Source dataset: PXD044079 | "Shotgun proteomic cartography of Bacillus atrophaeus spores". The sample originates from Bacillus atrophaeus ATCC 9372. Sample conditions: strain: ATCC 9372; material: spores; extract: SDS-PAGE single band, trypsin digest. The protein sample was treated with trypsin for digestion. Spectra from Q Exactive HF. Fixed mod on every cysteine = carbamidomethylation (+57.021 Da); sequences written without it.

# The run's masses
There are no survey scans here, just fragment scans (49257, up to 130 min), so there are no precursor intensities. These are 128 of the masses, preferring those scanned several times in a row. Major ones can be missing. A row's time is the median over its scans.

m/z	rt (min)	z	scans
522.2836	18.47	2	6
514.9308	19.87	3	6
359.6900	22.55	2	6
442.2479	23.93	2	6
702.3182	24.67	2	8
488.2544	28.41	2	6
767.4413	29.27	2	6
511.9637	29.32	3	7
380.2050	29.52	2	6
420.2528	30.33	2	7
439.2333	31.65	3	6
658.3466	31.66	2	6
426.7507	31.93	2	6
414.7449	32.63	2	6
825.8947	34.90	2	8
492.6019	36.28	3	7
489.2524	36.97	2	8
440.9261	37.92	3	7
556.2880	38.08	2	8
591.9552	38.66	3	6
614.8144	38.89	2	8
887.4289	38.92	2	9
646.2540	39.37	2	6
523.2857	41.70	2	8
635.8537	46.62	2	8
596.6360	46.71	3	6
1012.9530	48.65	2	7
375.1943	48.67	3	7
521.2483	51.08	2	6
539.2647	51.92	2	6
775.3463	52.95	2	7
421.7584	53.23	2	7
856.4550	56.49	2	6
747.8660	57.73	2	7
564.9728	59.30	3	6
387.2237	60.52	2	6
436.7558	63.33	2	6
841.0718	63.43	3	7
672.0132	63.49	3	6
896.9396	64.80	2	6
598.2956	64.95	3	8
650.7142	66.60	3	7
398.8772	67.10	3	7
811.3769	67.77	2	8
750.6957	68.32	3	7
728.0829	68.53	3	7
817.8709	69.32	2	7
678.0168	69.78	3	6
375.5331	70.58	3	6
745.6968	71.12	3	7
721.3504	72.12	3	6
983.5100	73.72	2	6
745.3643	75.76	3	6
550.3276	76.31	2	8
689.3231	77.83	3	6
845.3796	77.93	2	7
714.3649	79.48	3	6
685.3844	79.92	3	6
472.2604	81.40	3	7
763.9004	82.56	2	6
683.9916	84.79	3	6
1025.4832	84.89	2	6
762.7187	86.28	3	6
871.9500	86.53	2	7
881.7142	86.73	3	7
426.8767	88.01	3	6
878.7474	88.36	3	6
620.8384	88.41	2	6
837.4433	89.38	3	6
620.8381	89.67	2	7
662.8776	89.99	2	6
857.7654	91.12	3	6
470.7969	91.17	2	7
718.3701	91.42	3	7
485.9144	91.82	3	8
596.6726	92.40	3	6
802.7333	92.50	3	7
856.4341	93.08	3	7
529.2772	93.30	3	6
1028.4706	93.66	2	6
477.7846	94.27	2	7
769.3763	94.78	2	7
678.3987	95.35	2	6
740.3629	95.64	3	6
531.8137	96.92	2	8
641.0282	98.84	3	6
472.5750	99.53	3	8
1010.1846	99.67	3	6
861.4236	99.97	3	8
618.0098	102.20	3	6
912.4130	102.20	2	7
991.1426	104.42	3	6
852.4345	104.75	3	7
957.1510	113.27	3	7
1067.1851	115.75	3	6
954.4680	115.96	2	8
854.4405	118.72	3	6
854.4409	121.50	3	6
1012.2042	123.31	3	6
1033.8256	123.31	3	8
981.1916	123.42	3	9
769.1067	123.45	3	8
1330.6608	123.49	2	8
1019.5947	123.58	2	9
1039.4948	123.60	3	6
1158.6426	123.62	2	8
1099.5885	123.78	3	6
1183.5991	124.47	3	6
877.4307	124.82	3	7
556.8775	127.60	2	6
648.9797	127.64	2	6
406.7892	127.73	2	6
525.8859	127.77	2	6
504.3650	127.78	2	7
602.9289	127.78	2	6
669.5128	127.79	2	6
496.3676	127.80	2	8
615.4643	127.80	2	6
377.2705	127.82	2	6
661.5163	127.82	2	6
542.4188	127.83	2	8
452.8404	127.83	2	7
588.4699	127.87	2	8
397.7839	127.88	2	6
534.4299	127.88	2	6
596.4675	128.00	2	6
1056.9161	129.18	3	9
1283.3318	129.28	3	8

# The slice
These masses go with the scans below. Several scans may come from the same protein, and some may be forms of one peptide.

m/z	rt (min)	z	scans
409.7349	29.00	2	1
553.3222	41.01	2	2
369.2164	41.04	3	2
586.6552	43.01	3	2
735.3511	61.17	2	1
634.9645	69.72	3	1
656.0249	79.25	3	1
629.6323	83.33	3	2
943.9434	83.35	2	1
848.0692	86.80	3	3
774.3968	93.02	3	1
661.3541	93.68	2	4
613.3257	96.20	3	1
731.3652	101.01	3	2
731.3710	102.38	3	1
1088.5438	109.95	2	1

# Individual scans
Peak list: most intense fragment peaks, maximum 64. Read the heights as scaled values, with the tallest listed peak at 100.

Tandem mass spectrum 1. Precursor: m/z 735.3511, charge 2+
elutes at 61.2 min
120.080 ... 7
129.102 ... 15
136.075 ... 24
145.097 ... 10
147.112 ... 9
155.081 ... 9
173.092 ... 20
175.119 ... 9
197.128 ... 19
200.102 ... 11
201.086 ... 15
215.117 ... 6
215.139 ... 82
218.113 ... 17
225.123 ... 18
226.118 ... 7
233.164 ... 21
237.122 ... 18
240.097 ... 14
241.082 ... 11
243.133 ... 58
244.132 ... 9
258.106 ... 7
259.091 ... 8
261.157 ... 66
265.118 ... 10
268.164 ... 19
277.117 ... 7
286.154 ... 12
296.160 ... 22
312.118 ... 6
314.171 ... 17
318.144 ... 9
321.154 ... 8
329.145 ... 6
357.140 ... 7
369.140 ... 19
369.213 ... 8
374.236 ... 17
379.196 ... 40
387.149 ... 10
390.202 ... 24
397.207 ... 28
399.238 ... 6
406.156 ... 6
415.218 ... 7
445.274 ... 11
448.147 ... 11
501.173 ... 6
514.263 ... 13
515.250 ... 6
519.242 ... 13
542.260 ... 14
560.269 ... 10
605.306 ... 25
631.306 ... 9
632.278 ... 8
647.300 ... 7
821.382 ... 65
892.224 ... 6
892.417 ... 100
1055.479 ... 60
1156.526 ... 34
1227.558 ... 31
Match: ELATYASECAINK
Confidence in the match: 0.99
Competing matches: none in contention
Source protein: Acyl-CoA dehydrogenase (BATR1942_02810, A0ABM5LUK9)
Peak assignments: 129.102 [y(1)-H2O], 136.075 [imm. Y], 145.097 [int(AT-CO)], 147.112 [y(1)], 155.081 [int(AT-H2O)], 173.092 [int(AT)], 215.139 [a(2)], 225.123 [b(2)-H2O], 237.122 [int(TY-CO)], 243.133 [b(2)], 244.132 [y(2)-NH3], 261.157 [y(2)], 265.118 [int(TY)], 296.160 [b(3)-H2O], 314.171 [b(3)], 374.236 [y(3)], 397.207 [b(4)-H2O], 415.218 [b(4)], 445.274 [y(4)], 448.147 [int(ASEC)], 519.242 [y(9)-H2O++], 560.269 [b(5)-H2O], 605.306 [y(5)], 631.306 [b(6)-H2O], 821.382 [y(7)], 892.417 [y(8)], 1055.479 [y(9)], 1156.526 [y(10)], 1227.558 [y(11)]

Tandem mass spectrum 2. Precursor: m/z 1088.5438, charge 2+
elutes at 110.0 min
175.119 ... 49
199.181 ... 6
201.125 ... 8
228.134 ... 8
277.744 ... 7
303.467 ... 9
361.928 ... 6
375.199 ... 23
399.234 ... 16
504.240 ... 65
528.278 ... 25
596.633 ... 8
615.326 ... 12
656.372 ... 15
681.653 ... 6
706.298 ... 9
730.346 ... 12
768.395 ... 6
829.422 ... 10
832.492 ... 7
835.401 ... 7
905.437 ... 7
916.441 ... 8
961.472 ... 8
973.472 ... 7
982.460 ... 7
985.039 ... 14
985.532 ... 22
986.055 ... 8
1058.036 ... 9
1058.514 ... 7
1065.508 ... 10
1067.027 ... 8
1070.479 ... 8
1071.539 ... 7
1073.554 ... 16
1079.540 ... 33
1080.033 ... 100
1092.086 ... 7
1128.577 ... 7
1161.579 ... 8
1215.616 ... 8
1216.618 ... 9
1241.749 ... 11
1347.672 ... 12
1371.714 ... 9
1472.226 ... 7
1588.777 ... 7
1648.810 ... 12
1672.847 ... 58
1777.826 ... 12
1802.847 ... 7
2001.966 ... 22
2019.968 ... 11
Match: RIEEMAVSVLSGVVSDEAER
Confidence in the match: 0.90
Competing matches: none in contention
Source protein: Acyl-CoA dehydrogenase (BATR1942_02810, A0ABM5LUK9)
Peak assignments: 175.119 [y(1)], 375.199 [y(3)], 399.234 [b(3)], 504.240 [y(4)], 528.278 [b(4)], 706.298 [y(6)], 730.346 [b(6)], 829.422 [b(7)], 916.441 [b(8)], 961.472 [y(9)], 1079.540 [p-H2O++], 1080.033 [p-NH3++], 1161.579 [y(11)], 1215.616 [b(11)], 1216.618 [b(11) isotope], 1347.672 [y(13)], 1371.714 [b(13)], 1648.810 [y(16)], 1672.847 [b(16)], 2001.966 [b(19)], 2019.968 [y(19)]

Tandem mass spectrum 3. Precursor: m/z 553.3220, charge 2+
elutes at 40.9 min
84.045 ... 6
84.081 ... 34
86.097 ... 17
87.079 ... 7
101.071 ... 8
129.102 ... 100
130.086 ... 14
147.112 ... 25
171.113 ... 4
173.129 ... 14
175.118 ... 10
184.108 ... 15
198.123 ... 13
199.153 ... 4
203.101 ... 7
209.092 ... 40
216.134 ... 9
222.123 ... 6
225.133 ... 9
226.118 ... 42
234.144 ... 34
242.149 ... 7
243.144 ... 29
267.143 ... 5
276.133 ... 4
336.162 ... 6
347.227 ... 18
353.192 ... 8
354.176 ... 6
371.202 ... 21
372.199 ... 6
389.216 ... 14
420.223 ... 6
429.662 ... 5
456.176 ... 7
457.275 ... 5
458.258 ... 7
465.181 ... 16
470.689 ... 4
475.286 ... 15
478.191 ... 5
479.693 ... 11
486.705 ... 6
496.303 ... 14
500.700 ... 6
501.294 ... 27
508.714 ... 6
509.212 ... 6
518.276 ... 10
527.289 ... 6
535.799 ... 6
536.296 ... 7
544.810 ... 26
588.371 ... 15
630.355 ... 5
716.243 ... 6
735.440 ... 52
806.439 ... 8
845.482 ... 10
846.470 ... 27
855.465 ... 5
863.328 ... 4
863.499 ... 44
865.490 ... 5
Match: NKQFIQLSK
Confidence in the match: 0.99
Competing matches: none in contention
Source protein: Acyl-CoA dehydrogenase (BATR1942_02810, A0ABM5LUK9)
Peak assignments: 84.045 [imm. Q-NH3], 84.081 [imm. K-NH3], 86.097 [imm. L/I], 101.071 [imm. Q], 129.102 [y(1)-H2O], 130.086 [y(1)-NH3], 147.112 [y(1)], 216.134 [y(2)-H2O], 225.133 [b(2)-H2O], 226.118 [b(2)-NH3], 234.144 [y(2)], 242.149 [int(IQ)], 243.144 [b(2)], 276.133 [int(QF)], 347.227 [y(3)], 353.192 [b(3)-H2O], 354.176 [b(3)-NH3], 371.202 [b(3)], 389.216 [int(QFI)], 457.275 [y(4)-H2O], 458.258 [y(4)-NH3], 475.286 [y(4)], 496.303 [y(8)++], 518.276 [b(4)], 544.810 [p-NH3++], 588.371 [y(5)], 735.440 [y(6)], 845.482 [y(7)-H2O], 846.470 [y(7)-NH3], 855.465 [b(7)-NH3], 863.499 [y(7)]

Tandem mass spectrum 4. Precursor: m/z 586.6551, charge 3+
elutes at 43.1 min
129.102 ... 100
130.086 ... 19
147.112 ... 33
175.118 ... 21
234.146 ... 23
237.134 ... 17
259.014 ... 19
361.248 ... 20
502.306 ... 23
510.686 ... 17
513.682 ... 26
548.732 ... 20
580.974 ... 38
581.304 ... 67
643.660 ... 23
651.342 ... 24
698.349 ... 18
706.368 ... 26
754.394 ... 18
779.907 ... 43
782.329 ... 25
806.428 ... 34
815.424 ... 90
Match: KADQNGGIRLETQLSK
Confidence in the match: 0.90
Competing matches: none in contention
Source protein: Acyl-CoA dehydrogenase (BATR1942_02810, A0ABM5LUK9)
Peak assignments: 129.102 [y(1)-H2O], 130.086 [y(1)-NH3], 147.112 [y(1)], 234.146 [y(2)], 580.974 [p-NH3+++], 581.304 [p-NH3+++ isotope], 706.368 [b(13)++], 754.394 [b(14)-NH3++], 779.907 [y(14)++], 806.428 [b(15)++], 815.424 [y(15)++]

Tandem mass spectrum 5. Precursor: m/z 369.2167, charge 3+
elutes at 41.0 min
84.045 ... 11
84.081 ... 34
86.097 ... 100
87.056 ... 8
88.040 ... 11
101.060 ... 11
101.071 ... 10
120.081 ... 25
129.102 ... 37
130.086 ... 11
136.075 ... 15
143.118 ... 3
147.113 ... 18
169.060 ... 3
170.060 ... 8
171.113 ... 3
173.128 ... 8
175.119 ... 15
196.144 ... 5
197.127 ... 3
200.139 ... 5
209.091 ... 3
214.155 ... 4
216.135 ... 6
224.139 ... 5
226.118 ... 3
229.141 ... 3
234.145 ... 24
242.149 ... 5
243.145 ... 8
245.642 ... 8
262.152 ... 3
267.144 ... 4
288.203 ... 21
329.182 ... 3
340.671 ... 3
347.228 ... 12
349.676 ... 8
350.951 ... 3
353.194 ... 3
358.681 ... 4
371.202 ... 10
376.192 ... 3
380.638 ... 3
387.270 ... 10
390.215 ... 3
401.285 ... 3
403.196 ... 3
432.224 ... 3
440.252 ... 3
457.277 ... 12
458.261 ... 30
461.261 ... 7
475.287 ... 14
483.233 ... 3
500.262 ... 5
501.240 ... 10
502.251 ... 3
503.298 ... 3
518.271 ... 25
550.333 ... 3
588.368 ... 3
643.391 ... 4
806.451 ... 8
Same neutral mass as scan 3, in a different charge state and at about the same time. Recurring here: scan 3's b(2), b(3), b(4), y(1), y(2), y(3), y(4) and y(5).
Match: NKQFIQLSK
Confidence in the match: 0.99
Competing matches: none in contention
Source protein: Acyl-CoA dehydrogenase (BATR1942_02810, A0ABM5LUK9)
Peak assignments: 84.045 [imm. Q-NH3], 84.081 [imm. K-NH3], 86.097 [imm. L/I], 87.056 [a(1)], 101.071 [imm. Q], 120.081 [imm. F], 129.102 [y(1)-H2O], 130.086 [y(1)-NH3], 147.113 [y(1)], 214.155 [int(IQ-CO)], 216.135 [y(2)-H2O], 226.118 [b(2)-NH3], 229.141 [y(4)-H2O++], 234.145 [y(2)], 242.149 [int(IQ)], 243.145 [b(2)], 329.182 [int(QLS)], 347.228 [y(3)], 353.194 [b(3)-H2O], 371.202 [b(3)], 457.277 [y(4)-H2O], 458.261 [y(4)-NH3], 475.287 [y(4)], 500.262 [b(4)-H2O], 501.240 [b(4)-NH3], 518.271 [b(4)], 588.368 [y(5)]

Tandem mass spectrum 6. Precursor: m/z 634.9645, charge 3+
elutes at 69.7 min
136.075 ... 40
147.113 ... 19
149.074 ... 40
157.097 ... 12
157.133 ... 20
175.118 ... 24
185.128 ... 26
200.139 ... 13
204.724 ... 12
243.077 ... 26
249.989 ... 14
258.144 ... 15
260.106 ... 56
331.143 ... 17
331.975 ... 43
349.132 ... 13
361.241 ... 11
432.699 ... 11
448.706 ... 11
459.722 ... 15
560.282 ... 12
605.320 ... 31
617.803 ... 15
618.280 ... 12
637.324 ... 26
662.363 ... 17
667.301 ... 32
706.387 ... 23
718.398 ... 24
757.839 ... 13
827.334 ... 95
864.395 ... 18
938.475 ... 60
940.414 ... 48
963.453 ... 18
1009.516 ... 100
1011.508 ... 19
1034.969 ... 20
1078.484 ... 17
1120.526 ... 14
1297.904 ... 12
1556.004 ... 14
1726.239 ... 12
Match: LKEMM[+15.9949]TNVICEESFR
Confidence in the match: 0.45
Competing matches: LKEM[+15.9949]MTNVICEESFR - 0.40
The site of the modification is ambiguous.
Source protein: Acyl-CoA dehydrogenase (BATR1942_02810, A0ABM5LUK9)
Peak assignments for the leading candidate: 175.118 [y(1)], 432.699 [b(7)++], 667.301 [y(5)], 827.334 [y(6)], 864.395 [b(7)], 940.414 [y(7)], 963.453 [b(8)]
Probable co-eluting peptide: MQAGYIDETLK [z=2] - 147.113 [y(1)], 260.106 [b(2)], 331.143 [b(3)], 361.241 [y(3)], 718.398 [y(6)], 938.475 [y(8)], 1009.516 [y(9)]

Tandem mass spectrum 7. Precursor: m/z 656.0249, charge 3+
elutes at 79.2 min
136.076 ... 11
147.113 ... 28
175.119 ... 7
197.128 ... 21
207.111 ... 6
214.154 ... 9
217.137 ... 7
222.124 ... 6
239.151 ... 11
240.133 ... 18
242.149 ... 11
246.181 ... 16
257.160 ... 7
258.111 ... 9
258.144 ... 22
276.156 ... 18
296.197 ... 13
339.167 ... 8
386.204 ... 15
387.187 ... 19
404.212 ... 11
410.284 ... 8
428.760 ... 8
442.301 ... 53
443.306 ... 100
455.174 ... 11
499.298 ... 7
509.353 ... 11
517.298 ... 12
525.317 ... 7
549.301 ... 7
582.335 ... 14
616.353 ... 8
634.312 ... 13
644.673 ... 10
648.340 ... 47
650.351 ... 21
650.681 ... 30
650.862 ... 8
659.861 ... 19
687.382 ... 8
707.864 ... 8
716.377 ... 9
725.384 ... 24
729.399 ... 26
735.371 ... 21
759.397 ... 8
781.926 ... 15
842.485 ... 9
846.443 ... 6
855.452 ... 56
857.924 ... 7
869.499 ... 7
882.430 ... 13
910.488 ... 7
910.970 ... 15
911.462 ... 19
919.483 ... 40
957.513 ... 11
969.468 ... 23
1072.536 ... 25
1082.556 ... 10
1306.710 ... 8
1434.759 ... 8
Match: KQFNRPIISFSMIQEK
Confidence in the match: 0.99
Competing matches: none in contention
Source protein: Acyl-CoA dehydrogenase (BATR1942_02810, A0ABM5LUK9)
Peak assignments: 147.113 [y(1)], 214.154 [int(IQ-CO)], 239.151 [b(2)-H2O], 240.133 [b(2)-NH3], 242.149 [int(IQ)], 257.160 [b(2)], 258.144 [y(2)-H2O], 276.156 [y(2)], 386.204 [y(3)-H2O], 387.187 [y(3)-NH3], 404.212 [y(3)], 499.298 [b(8)++], 517.298 [y(4)], 616.353 [b(10)++], 648.340 [y(5)], 650.351 [p-NH3+++], 650.681 [p-NH3+++ isotope], 650.862 [b(11)-H2O++], 659.861 [b(11)++], 716.377 [b(12)-H2O++], 725.384 [b(12)++], 735.371 [y(6)], 781.926 [b(13)++], 846.443 [y(14)-H2O++], 855.452 [y(14)++], 882.430 [y(7)], 910.488 [b(15)++], 910.970 [y(15)-NH3++], 919.483 [y(15)++], 969.468 [y(8)], 1082.556 [y(9)]

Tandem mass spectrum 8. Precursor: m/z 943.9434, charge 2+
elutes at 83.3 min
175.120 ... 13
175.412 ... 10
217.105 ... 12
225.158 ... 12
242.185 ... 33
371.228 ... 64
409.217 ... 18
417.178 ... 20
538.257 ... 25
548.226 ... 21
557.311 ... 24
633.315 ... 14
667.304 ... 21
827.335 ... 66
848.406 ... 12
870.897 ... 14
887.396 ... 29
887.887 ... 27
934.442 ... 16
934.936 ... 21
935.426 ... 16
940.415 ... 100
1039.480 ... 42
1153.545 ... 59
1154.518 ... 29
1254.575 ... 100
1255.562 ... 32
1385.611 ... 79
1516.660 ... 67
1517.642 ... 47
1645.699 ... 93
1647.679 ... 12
Match: LKEMMTNVICEESFR
Confidence in the match: 0.99
Competing matches: none in contention
Source protein: Acyl-CoA dehydrogenase (BATR1942_02810, A0ABM5LUK9)
Peak assignments: 175.120 [y(1)], 225.158 [b(2)-NH3], 242.185 [b(2)], 371.228 [b(3)], 409.217 [y(3)], 538.257 [y(4)], 633.315 [b(5)], 667.304 [y(5)], 827.335 [y(6)], 848.406 [b(7)], 887.396 [y(14)++], 934.936 [p-H2O++], 935.426 [p-NH3++], 940.415 [y(7)], 1039.480 [y(8)], 1153.545 [y(9)], 1254.575 [y(10)], 1385.611 [y(11)], 1516.660 [y(12)], 1645.699 [y(13)]

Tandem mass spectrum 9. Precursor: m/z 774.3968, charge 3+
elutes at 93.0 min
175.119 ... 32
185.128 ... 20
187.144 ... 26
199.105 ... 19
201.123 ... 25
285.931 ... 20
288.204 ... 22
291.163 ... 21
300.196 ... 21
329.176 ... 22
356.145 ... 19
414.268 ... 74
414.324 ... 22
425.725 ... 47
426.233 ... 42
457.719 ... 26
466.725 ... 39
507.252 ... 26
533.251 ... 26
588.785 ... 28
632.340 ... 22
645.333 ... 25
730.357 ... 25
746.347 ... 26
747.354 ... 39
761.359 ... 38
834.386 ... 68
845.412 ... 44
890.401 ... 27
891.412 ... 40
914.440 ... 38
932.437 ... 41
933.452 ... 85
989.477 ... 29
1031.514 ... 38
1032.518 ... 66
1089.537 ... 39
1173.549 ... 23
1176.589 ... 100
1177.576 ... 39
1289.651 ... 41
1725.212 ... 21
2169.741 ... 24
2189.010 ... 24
Match: RIEEM[+15.9949]AVSVLSGVVSDEAERK at M+1
Confidence in the match: 0.99
Competing matches: none in contention
Source protein: Acyl-CoA dehydrogenase (BATR1942_02810, A0ABM5LUK9)
Peak assignments: 201.123 [int(LS)], 457.719 [b(8)-H2O++], 466.725 [b(8)++], 507.252 [b(9)-H2O++], 588.785 [y(11)++], 632.340 [y(5)], 645.333 [y(12)++], 746.347 [b(6)], 747.354 [y(6)], 834.386 [y(7)], 845.412 [b(7)], 914.440 [b(8)-H2O], 932.437 [b(8)], 933.452 [y(8)], 1031.514 [b(9)], 1032.518 [y(9)], 1089.537 [y(10)], 1176.589 [y(11)], 1289.651 [y(12)]

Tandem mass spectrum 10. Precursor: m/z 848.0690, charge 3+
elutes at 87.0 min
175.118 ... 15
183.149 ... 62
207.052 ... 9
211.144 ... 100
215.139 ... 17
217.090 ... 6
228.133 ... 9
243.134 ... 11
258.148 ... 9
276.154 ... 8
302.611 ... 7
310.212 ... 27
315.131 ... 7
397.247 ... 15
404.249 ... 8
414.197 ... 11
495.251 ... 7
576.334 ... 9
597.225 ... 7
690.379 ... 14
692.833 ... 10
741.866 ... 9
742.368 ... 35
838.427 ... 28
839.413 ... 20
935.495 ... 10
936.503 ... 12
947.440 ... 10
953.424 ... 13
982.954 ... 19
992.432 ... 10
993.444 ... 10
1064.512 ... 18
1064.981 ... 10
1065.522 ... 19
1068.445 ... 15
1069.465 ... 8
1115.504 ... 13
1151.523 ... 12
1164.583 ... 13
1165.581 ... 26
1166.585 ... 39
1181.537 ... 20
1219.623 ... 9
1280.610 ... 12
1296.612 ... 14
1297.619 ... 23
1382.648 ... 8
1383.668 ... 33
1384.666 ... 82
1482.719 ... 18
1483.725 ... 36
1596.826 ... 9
Match: ELATYASECAINKVNCSEVLDR
Confidence in the match: 0.90
Competing matches: none in contention
Source protein: Acyl-CoA dehydrogenase (BATR1942_02810, A0ABM5LUK9)
Peak assignments: 175.118 [y(1)], 215.139 [a(2)], 243.134 [b(2)], 839.413 [y(14)++], 947.440 [y(16)++], 982.954 [y(17)++], 992.432 [y(8)], 993.444 [y(8) isotope], 1064.512 [y(18)++], 1219.623 [y(10)]

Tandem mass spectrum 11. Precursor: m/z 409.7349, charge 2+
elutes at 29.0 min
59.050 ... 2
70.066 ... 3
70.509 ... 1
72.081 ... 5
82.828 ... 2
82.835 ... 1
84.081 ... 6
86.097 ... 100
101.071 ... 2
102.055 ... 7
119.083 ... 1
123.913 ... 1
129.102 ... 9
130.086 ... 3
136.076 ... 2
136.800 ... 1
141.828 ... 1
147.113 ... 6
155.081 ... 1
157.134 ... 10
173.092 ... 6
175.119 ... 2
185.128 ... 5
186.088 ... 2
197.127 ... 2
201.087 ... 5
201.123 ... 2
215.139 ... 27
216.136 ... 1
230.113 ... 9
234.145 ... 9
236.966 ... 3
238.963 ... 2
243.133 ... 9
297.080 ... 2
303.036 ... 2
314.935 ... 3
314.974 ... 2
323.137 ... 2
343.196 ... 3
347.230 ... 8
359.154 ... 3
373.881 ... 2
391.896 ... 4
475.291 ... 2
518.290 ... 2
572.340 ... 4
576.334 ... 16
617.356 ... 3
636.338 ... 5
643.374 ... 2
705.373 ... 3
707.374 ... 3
Match: LETQLSK
Confidence in the match: 0.99
Competing matches: none in contention
Source protein: Acyl-CoA dehydrogenase (BATR1942_02810, A0ABM5LUK9)
Peak assignments: 84.081 [imm. K-NH3], 86.097 [imm. L/I], 101.071 [imm. Q], 102.055 [imm. E], 129.102 [y(1)-H2O], 130.086 [y(1)-NH3], 147.113 [y(1)], 201.123 [int(LS)], 215.139 [a(2)], 216.136 [y(2)-H2O], 230.113 [int(TQ)], 234.145 [y(2)], 243.133 [b(2)], 343.196 [int(TQL)], 347.230 [y(3)], 359.154 [int(ETQ)], 475.291 [y(4)], 576.334 [y(5)], 705.373 [y(6)]

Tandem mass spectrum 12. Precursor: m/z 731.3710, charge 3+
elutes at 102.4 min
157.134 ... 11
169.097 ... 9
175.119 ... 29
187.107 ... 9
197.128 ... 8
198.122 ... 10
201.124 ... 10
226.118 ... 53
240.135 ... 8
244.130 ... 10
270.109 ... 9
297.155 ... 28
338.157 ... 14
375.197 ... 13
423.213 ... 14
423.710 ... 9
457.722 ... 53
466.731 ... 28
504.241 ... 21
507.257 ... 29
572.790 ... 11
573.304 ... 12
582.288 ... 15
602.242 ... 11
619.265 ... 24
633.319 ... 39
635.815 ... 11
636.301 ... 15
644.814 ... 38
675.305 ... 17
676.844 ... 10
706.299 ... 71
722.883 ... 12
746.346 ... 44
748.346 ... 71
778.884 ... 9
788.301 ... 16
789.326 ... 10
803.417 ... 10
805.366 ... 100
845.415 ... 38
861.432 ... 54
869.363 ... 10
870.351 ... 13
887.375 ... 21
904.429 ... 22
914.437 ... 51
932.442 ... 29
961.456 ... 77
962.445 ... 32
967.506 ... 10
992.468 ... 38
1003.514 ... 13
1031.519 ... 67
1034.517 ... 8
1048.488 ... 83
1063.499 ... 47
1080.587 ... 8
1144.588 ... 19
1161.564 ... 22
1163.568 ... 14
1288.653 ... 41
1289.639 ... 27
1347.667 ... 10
Against scan 2, the neutral mass is about 16.02 Da heavier. Shared peaks include that scan's y(1), y(3), y(4), y(6), y(9), y(11) and y(13). Shifted by that mass: scan 2's b(6) to 746.346, b(8) to 932.442.
Match: RIEEM[+15.9949]AVSVLSGVVSDEAER
Confidence in the match: 0.90
Competing matches: none in contention
Source protein: Acyl-CoA dehydrogenase (BATR1942_02810, A0ABM5LUK9)
Peak assignments: 169.097 [int(VS-H2O)], 175.119 [y(1)], 187.107 [int(VS)], 201.124 [int(LS)], 226.118 [int(SGV-H2O)], 244.130 [int(SGV)], 338.157 [b(5)++], 375.197 [y(3)], 423.213 [b(7)++], 457.722 [b(8)-H2O++], 466.731 [b(8)++], 504.241 [y(4)], 507.257 [b(9)-H2O++], 602.242 [y(5)-NH3], 619.265 [y(5)], 635.815 [b(12)-H2O++], 675.305 [b(5)], 706.299 [y(6)], 746.346 [b(6)], 805.366 [y(7)], 845.415 [b(7)], 904.429 [y(8)], 914.437 [b(8)-H2O], 932.442 [b(8)], 961.456 [y(9)], 1003.514 [a(9)], 1031.519 [b(9)], 1048.488 [y(10)], 1144.588 [b(10)], 1161.564 [y(11)], 1288.653 [b(12)], 1347.667 [y(13)]

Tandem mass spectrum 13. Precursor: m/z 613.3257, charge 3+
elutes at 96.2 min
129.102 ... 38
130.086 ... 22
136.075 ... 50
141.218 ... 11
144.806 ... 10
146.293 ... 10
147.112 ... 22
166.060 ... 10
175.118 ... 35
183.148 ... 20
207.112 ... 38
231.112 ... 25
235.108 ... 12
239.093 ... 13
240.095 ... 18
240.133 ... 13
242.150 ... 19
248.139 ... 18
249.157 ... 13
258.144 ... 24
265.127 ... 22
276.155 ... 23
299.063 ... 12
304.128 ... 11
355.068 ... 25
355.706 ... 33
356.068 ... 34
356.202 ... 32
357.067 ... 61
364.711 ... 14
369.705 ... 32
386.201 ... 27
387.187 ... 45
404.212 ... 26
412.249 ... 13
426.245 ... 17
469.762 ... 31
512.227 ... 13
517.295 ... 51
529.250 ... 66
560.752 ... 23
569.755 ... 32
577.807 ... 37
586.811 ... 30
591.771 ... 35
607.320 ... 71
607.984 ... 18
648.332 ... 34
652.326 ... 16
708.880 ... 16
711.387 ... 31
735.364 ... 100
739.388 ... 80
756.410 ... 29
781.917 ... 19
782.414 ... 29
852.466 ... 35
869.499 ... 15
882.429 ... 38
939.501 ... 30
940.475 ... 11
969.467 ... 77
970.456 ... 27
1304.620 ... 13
Against scan 7, this peptide measures about 128.10 Da lighter. The peaks in common include scan 7's y(1), y(2), y(3), y(4), y(5), y(6), y(7) and y(8).
Match: QFNRPIISFSMIQEK
Confidence in the match: 0.99
Competing matches: none in contention
Source protein: Acyl-CoA dehydrogenase (BATR1942_02810, A0ABM5LUK9)
Peak assignments: 129.102 [y(1)-H2O], 130.086 [y(1)-NH3], 147.112 [y(1)], 207.112 [int(SF-CO)], 235.108 [int(SF)], 242.150 [int(IQ)], 248.139 [a(2)], 258.144 [y(2)-H2O], 265.127 [b(4)-NH3++], 276.155 [y(2)], 369.705 [b(6)-H2O++], 386.201 [y(3)-H2O], 387.187 [y(3)-NH3], 404.212 [y(3)], 426.245 [b(7)-H2O++], 469.762 [b(8)-H2O++], 517.295 [y(4)], 529.250 [b(4)-NH3], 586.811 [b(10)-H2O++], 607.320 [p-H2O+++], 648.332 [y(5)], 652.326 [b(11)-H2O++], 708.880 [b(12)-H2O++], 735.364 [y(6)], 739.388 [b(6)-NH3], 756.410 [b(6)], 781.917 [b(13)++], 782.414 [b(13)++ isotope], 852.466 [b(7)-NH3], 869.499 [b(7)], 882.429 [y(7)], 939.501 [b(8)-NH3], 969.467 [y(8)]

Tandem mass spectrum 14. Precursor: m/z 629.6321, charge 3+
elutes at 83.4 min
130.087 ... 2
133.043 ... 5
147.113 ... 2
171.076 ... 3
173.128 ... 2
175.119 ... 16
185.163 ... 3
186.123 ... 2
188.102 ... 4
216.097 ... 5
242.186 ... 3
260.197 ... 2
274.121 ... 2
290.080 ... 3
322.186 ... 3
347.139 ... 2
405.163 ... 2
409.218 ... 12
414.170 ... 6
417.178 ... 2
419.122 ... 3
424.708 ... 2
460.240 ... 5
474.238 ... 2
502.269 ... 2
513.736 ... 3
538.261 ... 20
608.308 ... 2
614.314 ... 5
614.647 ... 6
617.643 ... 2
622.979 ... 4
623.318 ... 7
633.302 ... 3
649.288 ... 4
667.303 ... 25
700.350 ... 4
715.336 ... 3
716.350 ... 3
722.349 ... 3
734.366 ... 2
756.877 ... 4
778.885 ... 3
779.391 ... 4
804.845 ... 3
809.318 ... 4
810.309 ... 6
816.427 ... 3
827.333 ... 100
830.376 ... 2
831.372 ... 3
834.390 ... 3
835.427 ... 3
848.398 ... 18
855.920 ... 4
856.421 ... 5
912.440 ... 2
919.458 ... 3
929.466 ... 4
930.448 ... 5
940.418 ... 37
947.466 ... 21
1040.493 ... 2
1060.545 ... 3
The same neutral mass as scan 8, at another charge and at about the same time. Recurring here: scan 8's b(5), b(7), y(1), y(3), y(4), y(5), y(6) and y(7).
Match: LKEMMTNVICEESFR
Confidence in the match: 0.99
Competing matches: none in contention
Source protein: Acyl-CoA dehydrogenase (BATR1942_02810, A0ABM5LUK9)
Peak assignments: 133.043 [imm. C(cam)], 175.119 [y(1)], 188.102 [int(TN-CO)], 216.097 [int(TN)], 242.186 [b(2)], 274.121 [int(IC)], 290.080 [int(CE)], 322.186 [y(2)], 347.139 [int(MTN)], 405.163 [y(6)-H2O++], 409.218 [y(3)], 414.170 [y(6)++], 419.122 [int(CEE)], 474.238 [b(8)++], 502.269 [b(4)], 538.261 [y(4)], 633.302 [b(5)], 649.288 [y(5)-H2O], 667.303 [y(5)], 716.350 [b(6)-H2O], 809.318 [y(6)-H2O], 810.309 [y(6)-NH3], 827.333 [y(6)], 831.372 [b(7)-NH3], 848.398 [b(7)], 930.448 [b(8)-NH3], 940.418 [y(7)], 947.466 [b(8)], 1060.545 [b(9)]

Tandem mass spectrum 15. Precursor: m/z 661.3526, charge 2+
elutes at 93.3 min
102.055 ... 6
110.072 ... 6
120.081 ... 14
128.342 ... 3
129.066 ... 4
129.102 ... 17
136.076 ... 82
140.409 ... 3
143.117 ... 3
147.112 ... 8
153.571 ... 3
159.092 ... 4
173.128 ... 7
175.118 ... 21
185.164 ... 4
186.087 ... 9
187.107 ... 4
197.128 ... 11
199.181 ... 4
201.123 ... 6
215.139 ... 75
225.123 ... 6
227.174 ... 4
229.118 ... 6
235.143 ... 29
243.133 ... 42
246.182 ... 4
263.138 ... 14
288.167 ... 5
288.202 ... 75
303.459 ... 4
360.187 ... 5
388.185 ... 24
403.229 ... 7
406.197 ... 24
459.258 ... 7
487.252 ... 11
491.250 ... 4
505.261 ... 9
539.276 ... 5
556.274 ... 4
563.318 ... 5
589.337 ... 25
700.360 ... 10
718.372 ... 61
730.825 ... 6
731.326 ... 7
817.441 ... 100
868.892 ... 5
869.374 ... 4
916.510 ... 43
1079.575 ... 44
Match: EIYVVESVDIR
Confidence in the match: 0.99
Competing matches: none in contention
Source protein: Acyl-CoA dehydrogenase (BATR1942_02810, A0ABM5LUK9)
Peak assignments: 102.055 [a(1)], 136.076 [imm. Y], 175.118 [y(1)], 187.107 [int(SV)], 201.123 [int(VE-CO)], 215.139 [a(2)], 225.123 [b(2)-H2O], 229.118 [int(VE)], 235.143 [int(YV-CO)], 243.133 [b(2)], 263.138 [int(YV)], 288.202 [y(2)], 388.185 [b(3)-H2O], 403.229 [y(3)], 406.197 [b(3)], 487.252 [b(4)-H2O], 491.250 [int(YVVE)], 505.261 [b(4)], 700.360 [y(6)-H2O], 718.372 [y(6)], 817.441 [y(7)], 916.510 [y(8)], 1079.575 [y(9)]

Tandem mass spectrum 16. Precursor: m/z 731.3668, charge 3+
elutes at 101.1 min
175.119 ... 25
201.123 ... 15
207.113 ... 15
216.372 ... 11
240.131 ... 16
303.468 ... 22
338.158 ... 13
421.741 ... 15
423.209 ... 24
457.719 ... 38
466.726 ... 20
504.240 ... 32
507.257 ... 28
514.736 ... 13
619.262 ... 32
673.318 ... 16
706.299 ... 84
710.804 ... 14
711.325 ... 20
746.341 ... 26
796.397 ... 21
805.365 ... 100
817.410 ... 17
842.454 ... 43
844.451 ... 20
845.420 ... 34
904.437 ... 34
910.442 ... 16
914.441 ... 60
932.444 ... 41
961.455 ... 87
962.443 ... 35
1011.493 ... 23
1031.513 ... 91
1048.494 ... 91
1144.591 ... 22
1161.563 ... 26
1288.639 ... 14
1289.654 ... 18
Same precursor as scan 12. Recurring here: that scan's y(4), y(5), y(6), y(7), y(8), y(9), y(10) and y(11).
Match: RIEEM[+15.9949]AVSVLSGVVSDEAER
Confidence in the match: 0.99
Competing matches: none in contention
Source protein: Acyl-CoA dehydrogenase (BATR1942_02810, A0ABM5LUK9)
Peak assignments: 175.119 [y(1)], 201.123 [int(LS)], 338.158 [b(5)++], 423.209 [b(7)++], 457.719 [b(8)-H2O++], 466.726 [b(8)++], 504.240 [y(4)], 507.257 [b(9)-H2O++], 619.262 [y(5)], 706.299 [y(6)], 746.341 [b(6)], 805.365 [y(7)], 845.420 [b(7)], 904.437 [y(8)], 914.441 [b(8)-H2O], 932.444 [b(8)], 961.455 [y(9)], 1031.513 [b(9)], 1048.494 [y(10)], 1144.591 [b(10)], 1161.563 [y(11)], 1288.639 [b(12)], 1289.654 [b(12) isotope]

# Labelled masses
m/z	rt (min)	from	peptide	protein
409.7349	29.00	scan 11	LETQLSK	Acyl-CoA dehydrogenase (A0ABM5LUK9)
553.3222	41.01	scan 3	NKQFIQLSK	Acyl-CoA dehydrogenase (A0ABM5LUK9)
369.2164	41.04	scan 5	NKQFIQLSK	Acyl-CoA dehydrogenase (A0ABM5LUK9)
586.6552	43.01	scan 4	KADQNGGIRLETQLSK	Acyl-CoA dehydrogenase (A0ABM5LUK9)
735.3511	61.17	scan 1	ELATYASECAINK	Acyl-CoA dehydrogenase (A0ABM5LUK9)
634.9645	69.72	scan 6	LKEMM[+15.9949]TNVICEESFR (site uncertain)	Acyl-CoA dehydrogenase (A0ABM5LUK9)
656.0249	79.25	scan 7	KQFNRPIISFSMIQEK	Acyl-CoA dehydrogenase (A0ABM5LUK9)
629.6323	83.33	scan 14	LKEMMTNVICEESFR	Acyl-CoA dehydrogenase (A0ABM5LUK9)
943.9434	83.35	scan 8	LKEMMTNVICEESFR	Acyl-CoA dehydrogenase (A0ABM5LUK9)
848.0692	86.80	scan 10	ELATYASECAINKVNCSEVLDR	Acyl-CoA dehydrogenase (A0ABM5LUK9)
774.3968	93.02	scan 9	RIEEM[+15.9949]AVSVLSGVVSDEAERK at M+1	Acyl-CoA dehydrogenase (A0ABM5LUK9)
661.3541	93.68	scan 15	EIYVVESVDIR	Acyl-CoA dehydrogenase (A0ABM5LUK9)
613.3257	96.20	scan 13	QFNRPIISFSMIQEK	Acyl-CoA dehydrogenase (A0ABM5LUK9)
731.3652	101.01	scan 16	RIEEM[+15.9949]AVSVLSGVVSDEAER	Acyl-CoA dehydrogenase (A0ABM5LUK9)
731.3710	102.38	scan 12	RIEEM[+15.9949]AVSVLSGVVSDEAER	Acyl-CoA dehydrogenase (A0ABM5LUK9)
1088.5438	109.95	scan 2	RIEEMAVSVLSGVVSDEAER	Acyl-CoA dehydrogenase (A0ABM5LUK9)

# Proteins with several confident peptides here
- Scans 1, 2, 3, 4, 5, 6, 7, 8, 9, 10, 11, 12, 13, 14, 15 and 16: 11 peptides of Acyl-CoA dehydrogenase (BATR1942_02810, A0ABM5LUK9). These scans cover residues 289-304, 342-363, 414-429, 434-442, 475-485 and 500-535 of its 571 residues.